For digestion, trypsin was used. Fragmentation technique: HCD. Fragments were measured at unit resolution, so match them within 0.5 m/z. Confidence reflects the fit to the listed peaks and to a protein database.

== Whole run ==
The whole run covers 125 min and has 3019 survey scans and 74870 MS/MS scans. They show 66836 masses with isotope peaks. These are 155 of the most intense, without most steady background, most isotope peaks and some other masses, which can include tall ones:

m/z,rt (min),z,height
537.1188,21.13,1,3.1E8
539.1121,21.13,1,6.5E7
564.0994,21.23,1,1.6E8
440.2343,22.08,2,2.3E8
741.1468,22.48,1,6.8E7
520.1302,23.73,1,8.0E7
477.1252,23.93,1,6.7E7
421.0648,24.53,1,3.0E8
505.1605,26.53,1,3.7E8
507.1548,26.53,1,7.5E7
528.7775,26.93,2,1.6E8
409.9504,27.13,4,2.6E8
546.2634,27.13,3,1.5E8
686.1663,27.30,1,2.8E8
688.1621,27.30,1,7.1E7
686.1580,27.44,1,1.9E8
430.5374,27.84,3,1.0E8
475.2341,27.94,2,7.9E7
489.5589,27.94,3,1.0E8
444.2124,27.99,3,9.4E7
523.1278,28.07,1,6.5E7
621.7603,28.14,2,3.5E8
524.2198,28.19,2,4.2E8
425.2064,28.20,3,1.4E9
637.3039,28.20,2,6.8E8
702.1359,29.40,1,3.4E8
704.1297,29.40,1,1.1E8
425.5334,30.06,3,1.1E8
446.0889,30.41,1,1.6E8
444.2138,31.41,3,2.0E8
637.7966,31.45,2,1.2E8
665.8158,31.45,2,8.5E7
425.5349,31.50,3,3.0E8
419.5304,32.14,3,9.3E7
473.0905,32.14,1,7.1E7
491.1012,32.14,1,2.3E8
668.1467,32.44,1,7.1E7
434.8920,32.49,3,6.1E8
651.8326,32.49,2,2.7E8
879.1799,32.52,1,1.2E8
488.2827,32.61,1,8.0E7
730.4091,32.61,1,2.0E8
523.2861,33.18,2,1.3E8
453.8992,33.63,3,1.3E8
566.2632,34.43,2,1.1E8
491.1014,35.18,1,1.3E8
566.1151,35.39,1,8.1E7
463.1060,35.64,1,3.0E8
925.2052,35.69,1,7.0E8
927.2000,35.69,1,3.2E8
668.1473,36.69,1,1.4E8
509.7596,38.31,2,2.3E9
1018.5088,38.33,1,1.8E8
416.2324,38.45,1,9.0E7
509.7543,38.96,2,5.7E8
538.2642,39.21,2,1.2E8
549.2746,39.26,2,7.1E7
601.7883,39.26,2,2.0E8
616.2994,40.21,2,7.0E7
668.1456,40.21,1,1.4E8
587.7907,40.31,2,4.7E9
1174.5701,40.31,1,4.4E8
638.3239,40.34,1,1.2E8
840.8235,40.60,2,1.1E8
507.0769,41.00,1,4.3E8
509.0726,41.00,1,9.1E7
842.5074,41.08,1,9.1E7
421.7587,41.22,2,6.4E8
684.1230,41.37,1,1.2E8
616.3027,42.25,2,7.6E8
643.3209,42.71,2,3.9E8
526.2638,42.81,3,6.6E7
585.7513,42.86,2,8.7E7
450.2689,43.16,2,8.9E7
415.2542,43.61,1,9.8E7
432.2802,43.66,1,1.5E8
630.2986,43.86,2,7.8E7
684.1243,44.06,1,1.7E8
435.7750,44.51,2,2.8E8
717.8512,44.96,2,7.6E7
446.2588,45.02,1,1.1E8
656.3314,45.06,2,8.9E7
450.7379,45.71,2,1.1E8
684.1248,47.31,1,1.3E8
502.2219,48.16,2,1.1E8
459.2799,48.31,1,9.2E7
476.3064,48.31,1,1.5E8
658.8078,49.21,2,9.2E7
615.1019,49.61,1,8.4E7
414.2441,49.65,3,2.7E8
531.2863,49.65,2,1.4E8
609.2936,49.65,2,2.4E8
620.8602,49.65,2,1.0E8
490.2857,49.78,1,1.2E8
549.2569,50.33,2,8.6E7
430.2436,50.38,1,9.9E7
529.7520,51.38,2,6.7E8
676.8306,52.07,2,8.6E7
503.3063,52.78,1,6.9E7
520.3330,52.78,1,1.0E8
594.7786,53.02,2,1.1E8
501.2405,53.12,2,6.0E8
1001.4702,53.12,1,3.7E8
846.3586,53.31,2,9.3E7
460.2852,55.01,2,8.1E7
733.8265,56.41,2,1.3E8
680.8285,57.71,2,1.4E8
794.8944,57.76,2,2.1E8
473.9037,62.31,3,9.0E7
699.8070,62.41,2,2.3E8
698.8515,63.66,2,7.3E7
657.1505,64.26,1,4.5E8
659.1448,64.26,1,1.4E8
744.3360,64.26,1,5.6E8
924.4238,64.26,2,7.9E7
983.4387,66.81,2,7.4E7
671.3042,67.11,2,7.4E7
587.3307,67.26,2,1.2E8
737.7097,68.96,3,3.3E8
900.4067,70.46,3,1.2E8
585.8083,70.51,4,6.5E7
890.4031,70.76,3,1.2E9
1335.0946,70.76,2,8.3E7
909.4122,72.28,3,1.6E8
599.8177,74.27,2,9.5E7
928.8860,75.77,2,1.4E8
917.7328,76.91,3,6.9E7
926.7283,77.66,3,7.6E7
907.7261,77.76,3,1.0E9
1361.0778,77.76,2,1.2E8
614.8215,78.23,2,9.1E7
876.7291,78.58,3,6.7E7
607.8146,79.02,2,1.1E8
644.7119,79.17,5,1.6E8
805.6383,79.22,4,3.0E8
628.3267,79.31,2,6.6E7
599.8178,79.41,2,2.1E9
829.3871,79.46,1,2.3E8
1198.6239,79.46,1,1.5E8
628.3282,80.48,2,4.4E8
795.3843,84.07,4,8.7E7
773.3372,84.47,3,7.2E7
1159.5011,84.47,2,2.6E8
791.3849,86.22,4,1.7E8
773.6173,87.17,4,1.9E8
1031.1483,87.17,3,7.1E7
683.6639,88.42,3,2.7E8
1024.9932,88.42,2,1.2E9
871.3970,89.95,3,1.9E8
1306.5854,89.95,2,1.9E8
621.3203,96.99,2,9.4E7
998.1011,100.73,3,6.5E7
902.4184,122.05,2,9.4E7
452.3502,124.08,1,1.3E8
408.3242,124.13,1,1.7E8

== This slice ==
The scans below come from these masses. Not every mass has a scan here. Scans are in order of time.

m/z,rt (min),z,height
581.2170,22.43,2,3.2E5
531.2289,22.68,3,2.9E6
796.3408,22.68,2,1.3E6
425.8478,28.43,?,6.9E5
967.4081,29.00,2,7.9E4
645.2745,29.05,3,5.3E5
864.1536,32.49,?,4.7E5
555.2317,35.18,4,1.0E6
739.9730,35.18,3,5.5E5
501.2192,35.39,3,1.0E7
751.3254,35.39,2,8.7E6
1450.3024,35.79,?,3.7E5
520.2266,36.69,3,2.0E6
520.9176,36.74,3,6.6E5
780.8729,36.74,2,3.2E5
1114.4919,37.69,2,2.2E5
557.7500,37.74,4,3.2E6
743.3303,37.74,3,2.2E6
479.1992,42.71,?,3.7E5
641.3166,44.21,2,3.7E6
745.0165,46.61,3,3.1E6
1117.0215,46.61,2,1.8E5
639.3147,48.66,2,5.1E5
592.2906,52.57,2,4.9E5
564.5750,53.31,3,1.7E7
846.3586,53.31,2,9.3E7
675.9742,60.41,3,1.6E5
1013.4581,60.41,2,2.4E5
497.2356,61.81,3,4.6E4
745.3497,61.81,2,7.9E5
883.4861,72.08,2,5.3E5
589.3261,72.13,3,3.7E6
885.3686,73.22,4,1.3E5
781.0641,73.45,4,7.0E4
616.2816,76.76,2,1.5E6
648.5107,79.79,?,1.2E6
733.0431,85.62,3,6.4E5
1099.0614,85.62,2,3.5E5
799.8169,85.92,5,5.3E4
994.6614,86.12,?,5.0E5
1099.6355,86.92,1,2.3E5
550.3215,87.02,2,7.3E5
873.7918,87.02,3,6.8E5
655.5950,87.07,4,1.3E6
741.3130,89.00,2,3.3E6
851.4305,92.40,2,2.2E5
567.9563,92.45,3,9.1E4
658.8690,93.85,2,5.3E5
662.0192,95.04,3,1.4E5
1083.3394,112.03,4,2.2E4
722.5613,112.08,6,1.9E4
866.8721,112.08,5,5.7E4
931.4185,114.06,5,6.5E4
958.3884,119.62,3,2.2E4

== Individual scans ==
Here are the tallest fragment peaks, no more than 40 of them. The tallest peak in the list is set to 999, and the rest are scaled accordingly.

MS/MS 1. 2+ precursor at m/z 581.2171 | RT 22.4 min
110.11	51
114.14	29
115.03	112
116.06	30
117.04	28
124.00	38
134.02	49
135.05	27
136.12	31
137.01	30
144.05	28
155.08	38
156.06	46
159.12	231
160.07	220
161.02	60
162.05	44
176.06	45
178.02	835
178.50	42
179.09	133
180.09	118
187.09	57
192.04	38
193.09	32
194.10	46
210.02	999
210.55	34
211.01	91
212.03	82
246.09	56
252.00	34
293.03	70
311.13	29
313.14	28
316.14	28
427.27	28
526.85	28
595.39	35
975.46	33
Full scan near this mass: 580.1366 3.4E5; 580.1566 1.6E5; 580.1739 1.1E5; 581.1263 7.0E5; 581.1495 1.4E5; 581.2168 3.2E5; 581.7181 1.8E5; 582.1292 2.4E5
Assignment: none found

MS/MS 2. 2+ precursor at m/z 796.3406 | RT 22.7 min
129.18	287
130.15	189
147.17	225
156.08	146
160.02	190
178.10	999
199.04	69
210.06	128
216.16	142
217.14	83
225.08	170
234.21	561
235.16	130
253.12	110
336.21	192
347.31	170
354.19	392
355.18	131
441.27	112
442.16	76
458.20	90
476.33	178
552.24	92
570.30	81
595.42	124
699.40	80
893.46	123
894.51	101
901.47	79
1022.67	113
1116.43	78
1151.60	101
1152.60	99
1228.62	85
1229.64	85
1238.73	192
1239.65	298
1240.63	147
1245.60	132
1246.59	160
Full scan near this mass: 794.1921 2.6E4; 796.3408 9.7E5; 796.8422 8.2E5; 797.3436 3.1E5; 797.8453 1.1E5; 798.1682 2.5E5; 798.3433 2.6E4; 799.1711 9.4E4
Assignment: TDHSEETNSDELSK
P(correct): 0.99
Marked peaks: 234.21 is y2; 354.19 is b3; 129.18 is y1-18; 147.17 is y1; 1238.73 is y11; 336.21 is b3-18; 476.33 is y4; 347.31 is y3; 216.16 is y2-18; 1245.60 is b11; 355.18 is b3 M+1; 893.46 is y8; 1022.67 is y9; 441.27 is b4; 1151.60 is y10; 552.24 is b5-18; 217.14 is b2; 570.30 is b5; 699.40 is b6; 1116.43 is b10; 199.04 is b2-18

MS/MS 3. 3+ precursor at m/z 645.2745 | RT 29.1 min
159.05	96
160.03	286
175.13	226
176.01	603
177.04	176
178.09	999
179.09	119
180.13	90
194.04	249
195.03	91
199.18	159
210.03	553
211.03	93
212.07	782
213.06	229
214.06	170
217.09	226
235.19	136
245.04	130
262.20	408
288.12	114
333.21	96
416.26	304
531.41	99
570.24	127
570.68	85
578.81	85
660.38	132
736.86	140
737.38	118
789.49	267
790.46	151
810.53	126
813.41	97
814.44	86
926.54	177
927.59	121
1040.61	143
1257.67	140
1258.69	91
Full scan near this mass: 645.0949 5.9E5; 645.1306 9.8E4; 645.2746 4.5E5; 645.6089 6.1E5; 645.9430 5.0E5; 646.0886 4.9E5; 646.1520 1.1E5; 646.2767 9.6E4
Assignment: FNAESQGC(+57.02)NHEEDAAVR
P(correct): 0.99
Marked peaks: 262.20 is b2; 416.26 is y4; 789.49 is y7; 175.13 is y1; 926.54 is y8; 790.46 is y7 M+1; 1040.61 is y9; 736.86 is y13^2; 1257.67 is y11; 660.38 is y6; 927.59 is y8 M+1; 531.41 is y5; 333.21 is b3; 1258.69 is y11 M+1

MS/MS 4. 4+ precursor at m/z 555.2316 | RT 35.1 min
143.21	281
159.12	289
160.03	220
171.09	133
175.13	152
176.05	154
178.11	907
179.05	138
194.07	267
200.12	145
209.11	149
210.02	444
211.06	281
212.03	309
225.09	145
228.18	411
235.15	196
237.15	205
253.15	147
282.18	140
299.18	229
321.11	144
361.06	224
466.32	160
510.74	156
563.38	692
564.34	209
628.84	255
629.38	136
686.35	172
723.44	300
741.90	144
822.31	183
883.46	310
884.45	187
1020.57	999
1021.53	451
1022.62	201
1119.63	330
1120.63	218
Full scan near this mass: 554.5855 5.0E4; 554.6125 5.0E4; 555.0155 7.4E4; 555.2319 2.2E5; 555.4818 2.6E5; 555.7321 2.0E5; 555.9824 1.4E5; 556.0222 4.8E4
Assignment: VQAVC(+57.02)C(+57.02)EDHVHC(+57.02)C(+57.02)PSGFR
P(correct): 0.99
Marked peaks: 1020.57 is y8; 563.38 is y5; 1021.53 is y8 M+1; 228.18 is b2; 1119.63 is y9; 883.46 is y7; 723.44 is y6; 628.84 is y10^2; 299.18 is b3; 1120.63 is y9 M+1; 564.34 is y5 M+1; 884.45 is y7 M+1; 686.35 is y11^2; 466.32 is y4; 510.74 is y8^2; 175.13 is y1; 200.12 is a2 or b4^2; 741.90 is y12-18^2; 282.18 is b3-17 or y5^2

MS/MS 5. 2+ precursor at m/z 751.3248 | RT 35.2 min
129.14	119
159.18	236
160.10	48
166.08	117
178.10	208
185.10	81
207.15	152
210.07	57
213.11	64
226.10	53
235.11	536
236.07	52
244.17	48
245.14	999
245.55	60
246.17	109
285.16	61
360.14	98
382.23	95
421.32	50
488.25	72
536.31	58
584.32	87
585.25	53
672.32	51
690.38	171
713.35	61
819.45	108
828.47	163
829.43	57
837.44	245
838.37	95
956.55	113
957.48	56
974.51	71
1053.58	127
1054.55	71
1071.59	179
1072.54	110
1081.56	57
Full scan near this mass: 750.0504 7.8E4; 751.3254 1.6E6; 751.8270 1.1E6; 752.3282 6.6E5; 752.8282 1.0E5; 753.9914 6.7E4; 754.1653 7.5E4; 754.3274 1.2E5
Assignment: SVPHFSDEDKDPE
P(correct): 0.90
Marked peaks: 245.14 is y2; 159.18 is a2; 360.14 is y3; 488.25 is y4; 1081.56 is y9; 421.32 is b4

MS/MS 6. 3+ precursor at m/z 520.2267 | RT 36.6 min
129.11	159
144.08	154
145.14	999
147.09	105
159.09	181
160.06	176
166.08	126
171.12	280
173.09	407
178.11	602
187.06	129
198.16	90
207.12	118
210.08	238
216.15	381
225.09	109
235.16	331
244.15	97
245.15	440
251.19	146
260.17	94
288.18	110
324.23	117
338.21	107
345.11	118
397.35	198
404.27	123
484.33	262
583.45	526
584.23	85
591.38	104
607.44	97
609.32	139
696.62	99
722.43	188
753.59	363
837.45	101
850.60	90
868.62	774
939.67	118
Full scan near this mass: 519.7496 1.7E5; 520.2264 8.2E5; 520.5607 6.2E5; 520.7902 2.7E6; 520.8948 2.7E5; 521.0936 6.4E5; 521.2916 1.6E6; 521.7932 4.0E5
Assignment: (+57.02)-SVPHFSDEDKDPE
P(correct): 0.20
Alternative assignments: SVPH(+57.02)FSDEDKDPE (0.05); other (0.75)
The doubt is over which residue is modified.
Marked peaks (top candidate): 145.14 is b1; 245.15 is y2; 216.15 is a2; 591.38 is b10-18^2; 244.15 is b2; 607.44 is b5-18

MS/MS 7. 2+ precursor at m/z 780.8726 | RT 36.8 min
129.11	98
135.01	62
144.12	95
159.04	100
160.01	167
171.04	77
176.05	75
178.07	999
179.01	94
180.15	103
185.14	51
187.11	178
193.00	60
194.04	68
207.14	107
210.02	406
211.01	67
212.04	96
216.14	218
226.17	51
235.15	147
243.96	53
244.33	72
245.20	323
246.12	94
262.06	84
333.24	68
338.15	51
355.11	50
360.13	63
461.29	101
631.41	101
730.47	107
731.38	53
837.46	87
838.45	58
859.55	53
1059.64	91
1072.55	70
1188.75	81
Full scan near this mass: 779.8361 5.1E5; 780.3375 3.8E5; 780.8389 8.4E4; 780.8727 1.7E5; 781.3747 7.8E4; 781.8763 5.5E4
Assignment: DAGEEAEEVGLKGEK
P(correct): 0.99
Marked peaks: 216.14 is a3; 187.11 is b2; 730.47 is y7; 461.29 is y4; 631.41 is y6; 159.04 is a2; 129.11 is y1-18; 1059.64 is y10; 1188.75 is y11; 244.33 is b3; 1072.55 is a11; 333.24 is y3; 859.55 is y8; 731.38 is y7 M+1; 226.17 is b3-18; 355.11 is b4-18

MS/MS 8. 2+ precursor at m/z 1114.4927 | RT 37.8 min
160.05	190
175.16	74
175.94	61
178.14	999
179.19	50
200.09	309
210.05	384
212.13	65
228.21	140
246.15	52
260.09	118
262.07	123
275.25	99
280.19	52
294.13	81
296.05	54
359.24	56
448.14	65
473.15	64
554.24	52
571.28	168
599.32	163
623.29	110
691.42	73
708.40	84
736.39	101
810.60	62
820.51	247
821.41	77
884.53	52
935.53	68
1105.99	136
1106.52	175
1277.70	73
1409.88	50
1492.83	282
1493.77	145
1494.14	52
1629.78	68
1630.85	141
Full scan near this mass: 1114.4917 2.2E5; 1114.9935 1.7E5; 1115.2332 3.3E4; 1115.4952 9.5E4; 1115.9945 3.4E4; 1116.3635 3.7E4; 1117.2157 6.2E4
Assignment: FGQEHHSQTQLDENESWR
P(correct): 0.90
Marked peaks: 1492.83 is y12; 820.51 is y6; 571.28 is a5; 599.32 is b5; 1493.77 is y12 M+1; 736.39 is b6; 708.40 is a6; 821.41 is y6 M+1; 175.16 is y1; 1277.70 is y10; 691.42 is y5; 1629.78 is y13; 935.53 is y7

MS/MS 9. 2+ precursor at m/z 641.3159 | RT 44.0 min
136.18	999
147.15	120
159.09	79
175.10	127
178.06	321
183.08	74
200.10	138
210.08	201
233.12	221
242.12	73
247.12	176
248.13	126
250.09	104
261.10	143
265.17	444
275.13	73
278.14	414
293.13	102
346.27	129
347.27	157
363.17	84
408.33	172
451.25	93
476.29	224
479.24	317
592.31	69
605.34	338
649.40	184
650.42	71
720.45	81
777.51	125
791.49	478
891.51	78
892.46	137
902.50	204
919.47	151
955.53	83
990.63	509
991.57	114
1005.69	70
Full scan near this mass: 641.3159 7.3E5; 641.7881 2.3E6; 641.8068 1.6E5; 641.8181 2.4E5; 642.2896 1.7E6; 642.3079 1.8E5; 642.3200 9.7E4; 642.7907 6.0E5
Assignment: YNLNGAGIAC(+57.02)TK
P(correct): 0.99
Marked peaks: 278.14 is b2; 479.24 is y4; 649.40 is y6; 408.33 is y3; 261.10 is b2-17; 777.51 is y8; 147.15 is y1; 250.09 is a2; 363.17 is a3; 720.45 is y7; 891.51 is y9; 650.42 is y6 M+1; 592.31 is y5

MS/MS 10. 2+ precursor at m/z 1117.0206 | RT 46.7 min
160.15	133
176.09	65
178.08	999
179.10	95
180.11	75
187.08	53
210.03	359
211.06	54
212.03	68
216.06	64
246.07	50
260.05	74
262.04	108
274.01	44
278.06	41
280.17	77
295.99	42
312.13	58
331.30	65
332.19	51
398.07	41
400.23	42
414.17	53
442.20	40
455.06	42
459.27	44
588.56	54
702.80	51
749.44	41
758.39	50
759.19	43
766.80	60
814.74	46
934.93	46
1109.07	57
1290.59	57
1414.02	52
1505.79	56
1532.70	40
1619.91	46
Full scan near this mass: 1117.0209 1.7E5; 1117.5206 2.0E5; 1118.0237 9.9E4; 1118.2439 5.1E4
Assignment: SQGSTEDDRQGENQIEQALK
P(correct): 0.90
Marked peaks: 331.30 is y3; 216.06 is b2; 1290.59 is b12; 588.56 is y5; 459.27 is y4; 1532.70 is b14; 442.20 is y4-17

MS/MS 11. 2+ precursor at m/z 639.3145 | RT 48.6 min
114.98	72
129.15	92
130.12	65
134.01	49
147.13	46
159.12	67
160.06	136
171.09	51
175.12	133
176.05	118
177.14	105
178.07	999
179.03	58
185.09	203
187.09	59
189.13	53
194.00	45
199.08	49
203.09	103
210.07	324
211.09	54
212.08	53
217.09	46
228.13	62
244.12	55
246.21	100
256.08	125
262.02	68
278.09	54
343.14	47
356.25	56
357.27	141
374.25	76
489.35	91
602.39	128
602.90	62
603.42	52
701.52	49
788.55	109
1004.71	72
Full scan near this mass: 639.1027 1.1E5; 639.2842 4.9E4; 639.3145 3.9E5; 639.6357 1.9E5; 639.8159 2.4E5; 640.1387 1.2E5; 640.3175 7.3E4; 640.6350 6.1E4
Assignment: DSASESVLDQVK
P(correct): 0.99
Marked peaks: 185.09 is b2-18; 357.27 is y3-17; 175.12 is a2; 602.39 is y5; 256.08 is b3-18; 788.55 is y7; 203.09 is b2; 246.21 is y2; 129.15 is y1-18; 489.35 is y4; 374.25 is y3; 228.13 is y2-18; 356.25 is y3-18; 701.52 is y6; 343.14 is b4-18; 147.13 is y1

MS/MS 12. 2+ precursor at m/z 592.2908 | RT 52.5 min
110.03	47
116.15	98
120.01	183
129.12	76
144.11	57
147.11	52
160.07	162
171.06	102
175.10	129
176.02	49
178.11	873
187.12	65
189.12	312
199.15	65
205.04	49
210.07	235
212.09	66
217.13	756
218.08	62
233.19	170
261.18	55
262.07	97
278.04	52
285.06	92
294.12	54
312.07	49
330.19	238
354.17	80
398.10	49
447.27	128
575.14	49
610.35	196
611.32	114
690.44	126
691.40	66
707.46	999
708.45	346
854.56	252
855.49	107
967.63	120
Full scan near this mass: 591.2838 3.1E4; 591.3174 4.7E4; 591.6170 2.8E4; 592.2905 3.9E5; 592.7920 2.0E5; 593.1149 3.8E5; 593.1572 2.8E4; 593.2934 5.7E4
Assignment: SELFPYGQSR
P(correct): 0.99
Marked peaks: 707.46 is y6; 217.13 is b2; 708.45 is y6 M+1; 189.12 is a2; 854.56 is y7; 330.19 is b3; 610.35 is y5; 120.01 is immonium F; 175.10 is y1; 447.27 is y4; 690.44 is y6-17; 967.63 is y8; 855.49 is y7 M+1; 262.07 is y2; 354.17 is y6^2; 691.40 is y6-17 M+1; 199.15 is b2-18; 312.07 is b3-18

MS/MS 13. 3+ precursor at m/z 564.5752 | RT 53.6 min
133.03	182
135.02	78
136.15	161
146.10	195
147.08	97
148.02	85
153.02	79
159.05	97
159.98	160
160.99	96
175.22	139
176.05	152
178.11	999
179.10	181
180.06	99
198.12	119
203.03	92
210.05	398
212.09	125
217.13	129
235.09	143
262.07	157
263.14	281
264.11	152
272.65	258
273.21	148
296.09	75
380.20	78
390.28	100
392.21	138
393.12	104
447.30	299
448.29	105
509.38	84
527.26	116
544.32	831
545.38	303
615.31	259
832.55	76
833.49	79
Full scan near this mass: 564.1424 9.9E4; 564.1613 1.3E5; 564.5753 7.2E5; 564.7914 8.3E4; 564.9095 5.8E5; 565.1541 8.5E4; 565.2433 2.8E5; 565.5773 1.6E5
Assignment: FDEYFSAGC(+57.02)APGSQR
P(correct): 0.99
Marked peaks: 544.32 is y5; 545.38 is y5 M+1; 447.30 is y4; 263.14 is b2; 615.31 is y6; 272.65 is y5^2; 136.15 is immonium Y; 235.09 is a2; 175.22 is y1; 392.21 is b3; 527.26 is y5-17 or a4; 448.29 is y4 M+1; 390.28 is y3; 832.55 is y8

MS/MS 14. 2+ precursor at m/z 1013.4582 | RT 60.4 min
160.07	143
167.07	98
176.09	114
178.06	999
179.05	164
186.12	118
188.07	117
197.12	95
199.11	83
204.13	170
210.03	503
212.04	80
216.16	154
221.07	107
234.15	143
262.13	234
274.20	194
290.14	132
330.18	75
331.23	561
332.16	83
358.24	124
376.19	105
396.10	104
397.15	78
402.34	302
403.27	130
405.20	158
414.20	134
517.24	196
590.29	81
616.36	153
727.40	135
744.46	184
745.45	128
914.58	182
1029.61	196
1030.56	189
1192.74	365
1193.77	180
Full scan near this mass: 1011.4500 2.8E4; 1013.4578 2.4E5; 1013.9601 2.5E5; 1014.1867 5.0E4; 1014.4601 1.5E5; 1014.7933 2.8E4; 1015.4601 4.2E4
Assignment: NTC(+57.02)EDTLYDGIQVDAPSK
P(correct): 0.99
Marked peaks: 331.23 is y3; 1192.74 is y11; 402.34 is y4; 517.24 is y5; 1029.61 is y10; 744.46 is y7; 914.58 is y9; 1193.77 is y11 M+1; 216.16 is b2; 616.36 is y6; 234.15 is y2; 727.40 is y7-17; 358.24 is b3-18; 188.07 is a2; 376.19 is b3; 199.11 is b2-17

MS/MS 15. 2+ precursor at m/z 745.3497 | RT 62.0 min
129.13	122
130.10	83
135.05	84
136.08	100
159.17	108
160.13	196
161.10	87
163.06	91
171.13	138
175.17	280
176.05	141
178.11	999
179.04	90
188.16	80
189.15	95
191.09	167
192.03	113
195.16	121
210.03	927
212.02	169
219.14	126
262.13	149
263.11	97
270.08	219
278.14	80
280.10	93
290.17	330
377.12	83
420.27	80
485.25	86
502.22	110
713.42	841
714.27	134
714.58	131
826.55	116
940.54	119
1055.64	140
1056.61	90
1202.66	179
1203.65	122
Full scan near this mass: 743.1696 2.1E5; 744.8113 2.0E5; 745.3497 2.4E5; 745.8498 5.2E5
Assignment: STVFDNLPNPDDR
P(correct): 0.99
Marked peaks: 713.42 is y6; 290.17 is y2; 175.17 is y1; 1202.66 is y10; 1055.64 is y9; 171.13 is b2-18; 714.27 is y6 M+1; 1203.65 is y10 M+1; 940.54 is y8; 826.55 is y7; 502.22 is y4; 189.15 is b2; 1056.61 is y9 M+1; 485.25 is y4-17

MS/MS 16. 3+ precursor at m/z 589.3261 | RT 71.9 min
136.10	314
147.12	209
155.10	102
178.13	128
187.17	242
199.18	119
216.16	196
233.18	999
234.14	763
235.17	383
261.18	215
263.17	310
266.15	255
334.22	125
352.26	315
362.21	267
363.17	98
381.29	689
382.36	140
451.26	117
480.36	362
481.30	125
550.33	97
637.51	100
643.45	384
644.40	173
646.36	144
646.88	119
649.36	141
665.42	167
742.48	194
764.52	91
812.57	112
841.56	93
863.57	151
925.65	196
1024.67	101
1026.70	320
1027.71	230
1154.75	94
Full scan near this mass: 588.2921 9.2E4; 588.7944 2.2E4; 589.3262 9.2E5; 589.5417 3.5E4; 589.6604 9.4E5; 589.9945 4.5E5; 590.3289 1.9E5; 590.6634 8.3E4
Assignment: FLTIHQGQVVYVFSK
P(correct): 0.99
Marked peaks: 233.18 is a2; 381.29 is y3; 643.45 is y5; 480.36 is y4; 1026.70 is y9; 136.10 is immonium Y; 362.21 is b3; 1027.71 is y9 M+1; 261.18 is b2; 147.12 is y1; 216.16 is y2-18; 925.65 is b8; 742.48 is y6; 644.40 is y5 M+1; 646.36 is y11^2; 382.36 is y3 M+1; 334.22 is a3; 481.30 is y4 M+1; 1024.67 is b9; 637.51 is y11-18^2; 1154.75 is y10; 841.56 is y7

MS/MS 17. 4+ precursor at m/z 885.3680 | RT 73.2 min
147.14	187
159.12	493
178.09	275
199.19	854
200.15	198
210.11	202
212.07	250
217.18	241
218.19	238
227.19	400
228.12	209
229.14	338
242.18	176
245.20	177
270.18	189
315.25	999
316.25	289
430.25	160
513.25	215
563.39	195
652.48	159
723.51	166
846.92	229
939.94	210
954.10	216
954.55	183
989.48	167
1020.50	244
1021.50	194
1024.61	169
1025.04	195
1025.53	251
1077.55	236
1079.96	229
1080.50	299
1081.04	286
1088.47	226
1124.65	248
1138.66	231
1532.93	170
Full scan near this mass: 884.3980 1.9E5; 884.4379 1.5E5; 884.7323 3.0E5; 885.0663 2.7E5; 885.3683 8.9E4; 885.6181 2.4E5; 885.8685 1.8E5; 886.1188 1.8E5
Assignment: LQSGAWGC(+57.02)C(+57.02)PFVQAVC(+57.02)C(+57.02)EDHVH(+57.02)C(+57.02)C(+57.02)PSGFR
P(correct): 0.20
Alternative assignments: LQSGAWGC(+57.02)C(+57.02)PFVQAVC(+57.02)C(+57.02)EDH(+57.02)VHC(+57.02)C(+57.02)PSGFR (0.15); other (0.65)
The doubt is over which residue is modified.
Marked peaks (top candidate): 159.12 is immonium W; 229.14 is b5^2; 1020.50 is b9; 1077.55 is y8; 1088.47 is y17^2; 563.39 is y5; 1021.50 is b9 M+1; 242.18 is b2; 1024.61 is y16^2; 723.51 is y6

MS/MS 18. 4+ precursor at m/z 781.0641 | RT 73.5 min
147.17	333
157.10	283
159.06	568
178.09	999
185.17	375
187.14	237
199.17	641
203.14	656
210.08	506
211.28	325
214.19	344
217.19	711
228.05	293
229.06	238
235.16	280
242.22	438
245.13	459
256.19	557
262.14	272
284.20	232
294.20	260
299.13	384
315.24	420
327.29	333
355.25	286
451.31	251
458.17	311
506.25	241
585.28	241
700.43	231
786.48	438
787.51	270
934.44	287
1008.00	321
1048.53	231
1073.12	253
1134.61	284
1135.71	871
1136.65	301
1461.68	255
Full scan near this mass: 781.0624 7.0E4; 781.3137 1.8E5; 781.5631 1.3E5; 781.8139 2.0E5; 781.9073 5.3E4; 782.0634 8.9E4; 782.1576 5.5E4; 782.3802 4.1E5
Assignment: LQSGAWGC(+57.02)C(+57.02)PFVQAVC(+57.02)C(+57.02)EDHVHC(+57.02)C(+57.02)PS
P(correct): 0.60
Alternative assignments: other (0.40)
Marked peaks: 203.14 is y2; 159.06 is immonium W; 242.22 is b2; 214.19 is a2; 506.25 is y8^2; 700.43 is b7

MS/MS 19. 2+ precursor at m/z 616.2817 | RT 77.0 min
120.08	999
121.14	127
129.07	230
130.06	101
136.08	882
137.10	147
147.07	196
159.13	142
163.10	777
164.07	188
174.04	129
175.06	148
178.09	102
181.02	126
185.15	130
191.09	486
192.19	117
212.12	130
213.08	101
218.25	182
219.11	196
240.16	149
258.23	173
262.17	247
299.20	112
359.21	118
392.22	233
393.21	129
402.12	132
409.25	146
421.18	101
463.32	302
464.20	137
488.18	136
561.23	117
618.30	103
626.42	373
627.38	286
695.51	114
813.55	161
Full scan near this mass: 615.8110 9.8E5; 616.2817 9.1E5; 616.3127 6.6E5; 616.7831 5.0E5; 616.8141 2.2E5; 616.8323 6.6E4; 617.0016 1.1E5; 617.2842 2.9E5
Assignment: AGEETTSFFDK
P(correct): 0.25
Alternative assignments: TC(+57.02)GTYTKNMR (0.15); other (0.60)
More than one peptide fits the precursor and some of the fragments.
Marked peaks (top candidate): 120.08 is immonium F; 262.17 is y2; 392.22 is y3-17; 129.07 is b2; 147.07 is y1; 258.23 is b3; 240.16 is b3-18; 409.25 is y3; 488.18 is b5; 359.21 is a4; 561.23 is a6

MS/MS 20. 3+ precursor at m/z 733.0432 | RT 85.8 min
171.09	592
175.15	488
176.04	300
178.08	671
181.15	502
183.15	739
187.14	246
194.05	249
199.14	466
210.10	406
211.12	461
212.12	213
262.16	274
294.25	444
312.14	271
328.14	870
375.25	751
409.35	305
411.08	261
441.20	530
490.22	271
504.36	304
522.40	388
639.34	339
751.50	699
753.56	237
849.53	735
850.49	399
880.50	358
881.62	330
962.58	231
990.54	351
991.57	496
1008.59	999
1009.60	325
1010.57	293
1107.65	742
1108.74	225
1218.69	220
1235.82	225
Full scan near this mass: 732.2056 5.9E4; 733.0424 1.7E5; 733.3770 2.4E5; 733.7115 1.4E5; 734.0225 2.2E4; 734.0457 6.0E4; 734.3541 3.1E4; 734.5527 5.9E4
Assignment: PLPTLPDDIQVQENFDLSR
P(correct): 0.99
Marked peaks: 1008.59 is y8; 375.25 is y3; 1107.65 is y9; 183.15 is a2; 849.53 is b8; 751.50 is y6; 175.15 is y1; 211.12 is b2; 850.49 is b8 M+1; 522.40 is b5; 880.50 is y7; 1009.60 is y8 M+1; 409.35 is b4; 504.36 is b5-18; 262.16 is y2; 490.22 is y4; 962.58 is b9; 1108.74 is y9 M+1; 1235.82 is y10; 1218.69 is y10-17

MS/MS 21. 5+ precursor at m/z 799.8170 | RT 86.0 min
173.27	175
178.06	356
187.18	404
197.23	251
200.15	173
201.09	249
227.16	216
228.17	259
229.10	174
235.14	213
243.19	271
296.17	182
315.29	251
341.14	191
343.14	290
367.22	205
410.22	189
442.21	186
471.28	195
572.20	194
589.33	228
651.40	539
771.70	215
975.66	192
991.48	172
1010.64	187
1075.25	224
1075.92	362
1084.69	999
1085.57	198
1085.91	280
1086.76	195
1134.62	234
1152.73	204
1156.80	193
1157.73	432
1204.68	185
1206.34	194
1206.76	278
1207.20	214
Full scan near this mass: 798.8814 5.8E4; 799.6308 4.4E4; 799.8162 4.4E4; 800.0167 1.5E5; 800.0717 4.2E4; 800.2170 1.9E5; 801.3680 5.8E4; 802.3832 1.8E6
Assignment: (+43.01)-AISNNEADAVTLDGGLVYEAGLKPNNLKPVVAEFHGTK
P(correct): 0.35
Alternative assignments: other (0.65)
Marked peaks: 1084.69 is y10; 228.17 is b2; 315.29 is b3; 589.33 is y5; 1075.25 is y20^2; 771.70 is y21^3; 1085.57 is y10 M+1; 1206.34 is y22^2; 1156.80 is y21^2; 1010.64 is y19^2 or b10-18; 442.21 is y4; 200.15 is a2

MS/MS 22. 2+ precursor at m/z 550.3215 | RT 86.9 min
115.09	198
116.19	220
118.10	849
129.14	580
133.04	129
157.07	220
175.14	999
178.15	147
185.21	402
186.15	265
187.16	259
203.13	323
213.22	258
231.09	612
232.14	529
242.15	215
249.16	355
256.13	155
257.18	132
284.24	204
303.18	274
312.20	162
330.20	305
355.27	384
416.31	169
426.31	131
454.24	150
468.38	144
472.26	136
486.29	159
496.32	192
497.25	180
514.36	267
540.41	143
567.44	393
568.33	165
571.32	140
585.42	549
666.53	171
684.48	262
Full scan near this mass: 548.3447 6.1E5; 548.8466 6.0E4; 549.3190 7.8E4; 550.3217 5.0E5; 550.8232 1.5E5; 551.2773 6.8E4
Assignment: TEVLAAVIAGGV
P(correct): 0.99
Marked peaks: 175.14 is y2; 118.10 is y1; 231.09 is b2; 585.42 is b6; 203.13 is a2; 330.20 is b3; 303.18 is y4; 514.36 is b5; 684.48 is b7; 496.32 is b5-18; 416.31 is y5; 312.20 is b3-18; 486.29 is a5

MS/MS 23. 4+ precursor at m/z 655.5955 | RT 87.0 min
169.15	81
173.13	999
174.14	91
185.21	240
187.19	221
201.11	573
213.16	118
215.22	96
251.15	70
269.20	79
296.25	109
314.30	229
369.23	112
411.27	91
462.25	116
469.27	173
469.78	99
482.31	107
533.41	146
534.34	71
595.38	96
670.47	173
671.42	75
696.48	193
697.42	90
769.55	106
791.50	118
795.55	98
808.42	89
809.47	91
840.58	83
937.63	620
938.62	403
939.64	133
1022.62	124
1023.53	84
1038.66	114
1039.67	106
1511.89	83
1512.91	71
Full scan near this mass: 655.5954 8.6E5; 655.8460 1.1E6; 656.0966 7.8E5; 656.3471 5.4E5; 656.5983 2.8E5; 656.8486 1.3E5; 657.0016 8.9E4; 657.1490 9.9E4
Assignment: SLLVTLAC(+57.02)HLPNDFTPAVHASLDK
P(correct): 0.90
Marked peaks: 173.13 is a2; 937.63 is y9; 201.11 is b2; 938.62 is y9 M+1; 314.30 is b3; 696.48 is b19^3; 670.47 is y6; 469.27 is y9^2; 533.41 is y5; 791.50 is b14^2; 462.25 is y4; 1038.66 is y10; 296.25 is b3-18; 769.55 is y7; 1511.89 is y14; 840.58 is y8; 671.42 is y6 M+1; 1512.91 is y14 M+1

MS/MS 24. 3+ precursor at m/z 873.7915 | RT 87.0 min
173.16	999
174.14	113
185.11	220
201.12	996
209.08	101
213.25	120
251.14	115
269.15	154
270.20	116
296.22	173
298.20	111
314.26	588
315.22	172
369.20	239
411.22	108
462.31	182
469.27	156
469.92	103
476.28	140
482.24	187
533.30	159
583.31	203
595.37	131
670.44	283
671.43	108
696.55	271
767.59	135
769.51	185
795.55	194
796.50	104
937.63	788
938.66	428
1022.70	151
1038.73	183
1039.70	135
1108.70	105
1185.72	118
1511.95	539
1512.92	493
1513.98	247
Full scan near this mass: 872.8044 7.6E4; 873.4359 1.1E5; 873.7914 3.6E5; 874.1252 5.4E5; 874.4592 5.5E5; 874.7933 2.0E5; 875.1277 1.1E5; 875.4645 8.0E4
Same neutral mass as scan 23, at another charge and at about the same time. The peaks in common include scan 23's y4, y5, y6, y7, y9, y9^2, y10 and y14.
Assignment: SLLVTLAC(+57.02)HLPNDFTPAVHASLDK
P(correct): 0.90
Marked peaks: 173.16 is a2; 201.12 is b2; 937.63 is y9; 314.26 is b3; 1511.95 is y14; 1512.92 is y14 M+1; 938.66 is y9 M+1; 670.44 is y6; 696.55 is b19^3; 769.51 is y7; 1038.73 is y10; 462.31 is y4; 296.22 is b3-18; 533.30 is y5; 469.27 is y9^2; 1039.70 is y10 M+1; 1185.72 is y11; 671.43 is y6 M+1; 1108.70 is b10

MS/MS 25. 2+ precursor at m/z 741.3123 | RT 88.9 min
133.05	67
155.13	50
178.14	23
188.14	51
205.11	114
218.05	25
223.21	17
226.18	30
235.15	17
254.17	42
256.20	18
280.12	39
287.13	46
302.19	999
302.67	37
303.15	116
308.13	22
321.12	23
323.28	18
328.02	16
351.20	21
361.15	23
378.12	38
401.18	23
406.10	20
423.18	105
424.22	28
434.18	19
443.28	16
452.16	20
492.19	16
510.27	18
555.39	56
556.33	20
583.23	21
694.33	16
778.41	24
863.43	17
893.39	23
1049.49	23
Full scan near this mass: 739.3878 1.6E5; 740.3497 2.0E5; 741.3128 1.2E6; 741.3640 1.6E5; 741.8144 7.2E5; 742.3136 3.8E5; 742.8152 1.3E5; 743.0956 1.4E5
Assignment: GC(+57.02)C(+57.02)FDSSIPGVPW
P(correct): 0.99
Marked peaks: 302.19 is y2; 205.11 is y1; 555.39 is y5; 188.14 is y1-17; 378.12 is b3; 218.05 is b2; 401.18 is y3; 556.33 is y5 M+1

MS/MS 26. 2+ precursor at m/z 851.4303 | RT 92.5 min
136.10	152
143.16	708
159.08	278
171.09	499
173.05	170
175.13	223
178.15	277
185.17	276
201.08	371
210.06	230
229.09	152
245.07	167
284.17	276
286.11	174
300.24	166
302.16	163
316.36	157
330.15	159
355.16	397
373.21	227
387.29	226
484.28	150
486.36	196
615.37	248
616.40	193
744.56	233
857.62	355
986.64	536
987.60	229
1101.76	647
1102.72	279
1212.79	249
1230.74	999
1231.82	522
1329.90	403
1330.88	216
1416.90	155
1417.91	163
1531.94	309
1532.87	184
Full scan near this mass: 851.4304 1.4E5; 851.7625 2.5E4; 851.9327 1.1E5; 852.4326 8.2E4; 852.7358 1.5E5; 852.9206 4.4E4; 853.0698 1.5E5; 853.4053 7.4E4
Assignment: AVDSVEDEIEEVVLR
P(correct): 0.99
Marked peaks: 1230.74 is y10; 143.16 is a2; 1101.76 is y9; 986.64 is y8; 1231.82 is y10 M+1; 171.09 is b2; 1329.90 is y11; 355.16 is b4-18; 857.62 is y7; 1531.94 is y13; 1102.72 is y9 M+1; 1212.79 is y10-18; 615.37 is y5; 744.56 is y6; 987.60 is y8 M+1; 373.21 is b4; 387.29 is y3; 175.13 is y1; 1330.88 is y11 M+1; 486.36 is y4; 1532.87 is y13 M+1; 286.11 is b3; 1417.91 is y12 M+1; 1416.90 is y12

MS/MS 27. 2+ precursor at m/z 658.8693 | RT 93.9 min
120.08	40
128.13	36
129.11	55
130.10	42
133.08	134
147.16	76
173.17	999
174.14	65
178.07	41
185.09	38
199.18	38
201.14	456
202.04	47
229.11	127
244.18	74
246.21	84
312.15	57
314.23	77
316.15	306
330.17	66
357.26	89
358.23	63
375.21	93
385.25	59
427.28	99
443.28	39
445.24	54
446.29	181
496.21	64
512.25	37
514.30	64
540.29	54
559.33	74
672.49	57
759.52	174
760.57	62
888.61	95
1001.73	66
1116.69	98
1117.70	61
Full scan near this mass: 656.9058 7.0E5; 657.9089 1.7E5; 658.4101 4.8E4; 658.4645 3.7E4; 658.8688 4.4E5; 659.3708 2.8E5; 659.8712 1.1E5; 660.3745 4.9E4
Assignment: SLDLESIIAEVK
P(correct): 0.99
Marked peaks: 173.17 is a2; 201.14 is b2; 316.15 is b3; 446.29 is y4; 759.52 is y7; 229.11 is y2-17; 1116.69 is y10; 888.61 is y8; 375.21 is y3; 357.26 is y3-18; 246.21 is y2; 147.16 is y1; 559.33 is y5; 1001.73 is y9; 760.57 is y7 M+1; 1117.70 is y10 M+1; 672.49 is y6; 129.11 is y1-18; 540.29 is b5-18

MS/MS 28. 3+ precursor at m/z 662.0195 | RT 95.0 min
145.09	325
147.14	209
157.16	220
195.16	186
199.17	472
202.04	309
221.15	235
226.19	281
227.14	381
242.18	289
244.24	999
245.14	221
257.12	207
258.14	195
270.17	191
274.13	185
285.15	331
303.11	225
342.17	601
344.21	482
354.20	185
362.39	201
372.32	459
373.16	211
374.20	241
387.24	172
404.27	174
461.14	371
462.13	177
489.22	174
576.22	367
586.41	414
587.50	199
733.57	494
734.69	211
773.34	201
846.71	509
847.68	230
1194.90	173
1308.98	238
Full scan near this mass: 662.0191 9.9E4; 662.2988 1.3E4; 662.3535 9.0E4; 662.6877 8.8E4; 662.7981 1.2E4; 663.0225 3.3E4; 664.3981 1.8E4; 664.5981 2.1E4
Assignment: SGGTFPEDFSILFTIKPK
P(correct): 0.99
Marked peaks: 244.24 is y2; 846.71 is y7; 733.57 is y6; 372.32 is y3; 586.41 is y5; 285.15 is b4-18; 145.09 is b2; 202.04 is b3; 226.19 is y2-18; 1308.98 is y11; 847.68 is y7 M+1; 303.11 is b4; 734.69 is y6 M+1; 147.14 is y1; 773.34 is b8-18; 587.50 is y5 M+1; 354.20 is y3-18

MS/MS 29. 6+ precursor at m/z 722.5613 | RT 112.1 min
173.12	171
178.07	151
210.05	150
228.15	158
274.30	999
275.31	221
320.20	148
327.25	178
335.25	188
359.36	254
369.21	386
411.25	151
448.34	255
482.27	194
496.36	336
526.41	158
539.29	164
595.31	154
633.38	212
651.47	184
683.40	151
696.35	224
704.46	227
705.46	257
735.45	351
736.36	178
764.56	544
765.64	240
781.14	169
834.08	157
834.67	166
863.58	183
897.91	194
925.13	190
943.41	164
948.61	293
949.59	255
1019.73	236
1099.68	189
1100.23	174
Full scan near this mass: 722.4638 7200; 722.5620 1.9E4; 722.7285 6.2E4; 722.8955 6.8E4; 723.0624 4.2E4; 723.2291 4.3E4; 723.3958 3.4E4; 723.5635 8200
Assignment: LLSHSLLVTLAC(+57.02)HLPNDFTPAVHASLDKFLANVSTVLTSK
P(correct): 0.90
Marked peaks: 274.30 is y5^2; 764.56 is b7; 735.45 is y7; 948.61 is y9; 448.34 is y4; 765.64 is b7 M+1; 1019.73 is y10; 704.46 is y13^2; 633.38 is b6-18; 925.13 is y26^3; 1099.68 is y21^2; 335.25 is y3; 651.47 is b6; 863.58 is b8; 736.36 is y7 M+1; 834.67 is y8

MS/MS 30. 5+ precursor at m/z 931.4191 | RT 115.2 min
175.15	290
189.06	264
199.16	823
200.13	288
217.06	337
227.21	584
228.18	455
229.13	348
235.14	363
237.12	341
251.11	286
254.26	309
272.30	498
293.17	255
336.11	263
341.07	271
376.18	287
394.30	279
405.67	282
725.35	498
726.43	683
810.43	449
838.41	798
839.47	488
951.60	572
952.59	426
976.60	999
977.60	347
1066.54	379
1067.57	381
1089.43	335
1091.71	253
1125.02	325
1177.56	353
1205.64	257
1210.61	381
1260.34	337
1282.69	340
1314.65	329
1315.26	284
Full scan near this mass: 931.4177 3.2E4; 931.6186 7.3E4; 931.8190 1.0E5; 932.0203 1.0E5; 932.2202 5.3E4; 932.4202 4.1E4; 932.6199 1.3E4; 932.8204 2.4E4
Assignment: DSSKPQGSAHADTWNRWSELSSPLDDSATSATTASVSSTDC(+57.02)SPR
P(correct): 0.30
Alternative assignments: other (0.70)
Marked peaks: 272.30 is y2; 810.43 is b22^3; 1066.54 is b11; 1282.69 is b13; 254.26 is y2-18; 175.15 is y1 or a2; 394.30 is b8^2; 1205.64 is b22-18^2

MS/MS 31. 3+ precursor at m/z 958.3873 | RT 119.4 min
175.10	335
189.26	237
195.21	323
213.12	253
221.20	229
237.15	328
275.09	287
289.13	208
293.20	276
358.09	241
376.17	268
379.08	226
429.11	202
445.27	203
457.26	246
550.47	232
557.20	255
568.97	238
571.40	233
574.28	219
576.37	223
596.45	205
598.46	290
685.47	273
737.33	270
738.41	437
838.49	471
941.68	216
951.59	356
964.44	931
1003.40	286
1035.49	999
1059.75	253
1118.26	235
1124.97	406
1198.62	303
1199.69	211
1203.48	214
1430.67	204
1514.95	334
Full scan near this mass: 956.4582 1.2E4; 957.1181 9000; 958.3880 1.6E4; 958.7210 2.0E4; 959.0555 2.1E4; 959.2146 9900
Assignment: no peptide assigned

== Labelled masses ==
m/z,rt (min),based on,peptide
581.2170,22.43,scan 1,unlabelled
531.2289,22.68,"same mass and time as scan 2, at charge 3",TDHSEETNSDELSK
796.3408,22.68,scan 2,TDHSEETNSDELSK
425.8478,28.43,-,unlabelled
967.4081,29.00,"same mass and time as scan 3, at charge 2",FNAESQGC(+57.02)NHEEDAAVR
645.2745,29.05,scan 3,FNAESQGC(+57.02)NHEEDAAVR
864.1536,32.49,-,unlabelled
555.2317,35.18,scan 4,VQAVC(+57.02)C(+57.02)EDHVHC(+57.02)C(+57.02)PSGFR
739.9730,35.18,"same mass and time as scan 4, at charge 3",VQAVC(+57.02)C(+57.02)EDHVHC(+57.02)C(+57.02)PSGFR
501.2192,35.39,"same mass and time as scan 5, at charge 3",SVPHFSDEDKDPE
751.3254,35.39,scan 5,SVPHFSDEDKDPE
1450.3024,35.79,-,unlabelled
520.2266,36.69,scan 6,(+57.02)-SVPHFSDEDKDPE (only a guess)
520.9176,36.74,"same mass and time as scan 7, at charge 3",DAGEEAEEVGLKGEK
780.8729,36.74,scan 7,DAGEEAEEVGLKGEK
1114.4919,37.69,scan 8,FGQEHHSQTQLDENESWR
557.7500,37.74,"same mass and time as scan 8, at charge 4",FGQEHHSQTQLDENESWR
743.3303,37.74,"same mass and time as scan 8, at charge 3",FGQEHHSQTQLDENESWR
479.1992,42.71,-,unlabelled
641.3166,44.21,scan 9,YNLNGAGIAC(+57.02)TK
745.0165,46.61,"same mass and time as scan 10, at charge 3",SQGSTEDDRQGENQIEQALK
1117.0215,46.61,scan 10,SQGSTEDDRQGENQIEQALK
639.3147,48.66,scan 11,DSASESVLDQVK
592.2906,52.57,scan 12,SELFPYGQSR
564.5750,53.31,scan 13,FDEYFSAGC(+57.02)APGSQR
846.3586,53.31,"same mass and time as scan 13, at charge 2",FDEYFSAGC(+57.02)APGSQR
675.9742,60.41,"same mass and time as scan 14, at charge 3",NTC(+57.02)EDTLYDGIQVDAPSK
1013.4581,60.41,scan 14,NTC(+57.02)EDTLYDGIQVDAPSK
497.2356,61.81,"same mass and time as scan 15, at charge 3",STVFDNLPNPDDR
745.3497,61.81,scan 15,STVFDNLPNPDDR
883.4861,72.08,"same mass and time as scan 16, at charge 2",FLTIHQGQVVYVFSK
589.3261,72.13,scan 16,FLTIHQGQVVYVFSK
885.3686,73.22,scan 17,LQSGAWGC(+57.02)C(+57.02)PFVQAVC(+57.02)C(+57.02)EDHVH(+57.02)C(+57.02)C(+57.02)PSGFR (only a guess)
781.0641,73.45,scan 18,LQSGAWGC(+57.02)C(+57.02)PFVQAVC(+57.02)C(+57.02)EDHVHC(+57.02)C(+57.02)PS (uncertain)
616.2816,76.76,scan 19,AGEETTSFFDK (only a guess)
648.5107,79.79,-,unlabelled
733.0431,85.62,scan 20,PLPTLPDDIQVQENFDLSR
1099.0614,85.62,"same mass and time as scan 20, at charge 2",PLPTLPDDIQVQENFDLSR
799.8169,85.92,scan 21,(+43.01)-AISNNEADAVTLDGGLVYEAGLKPNNLKPVVAEFHGTK (only a guess)
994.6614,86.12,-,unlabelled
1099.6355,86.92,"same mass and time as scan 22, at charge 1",TEVLAAVIAGGV
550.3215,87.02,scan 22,TEVLAAVIAGGV
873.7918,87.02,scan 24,SLLVTLAC(+57.02)HLPNDFTPAVHASLDK
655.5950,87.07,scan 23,SLLVTLAC(+57.02)HLPNDFTPAVHASLDK
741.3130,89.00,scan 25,GC(+57.02)C(+57.02)FDSSIPGVPW
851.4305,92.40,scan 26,AVDSVEDEIEEVVLR
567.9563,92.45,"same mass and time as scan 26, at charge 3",AVDSVEDEIEEVVLR
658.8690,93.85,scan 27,SLDLESIIAEVK
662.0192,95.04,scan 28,SGGTFPEDFSILFTIKPK
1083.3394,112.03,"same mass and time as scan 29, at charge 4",LLSHSLLVTLAC(+57.02)HLPNDFTPAVHASLDKFLANVSTVLTSK
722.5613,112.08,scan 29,LLSHSLLVTLAC(+57.02)HLPNDFTPAVHASLDKFLANVSTVLTSK
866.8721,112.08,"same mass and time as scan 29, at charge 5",LLSHSLLVTLAC(+57.02)HLPNDFTPAVHASLDKFLANVSTVLTSK
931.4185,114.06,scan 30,DSSKPQGSAHADTWNRWSELSSPLDDSATSATTASVSSTDC(+57.02)SPR (only a guess)
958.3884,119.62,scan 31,unlabelled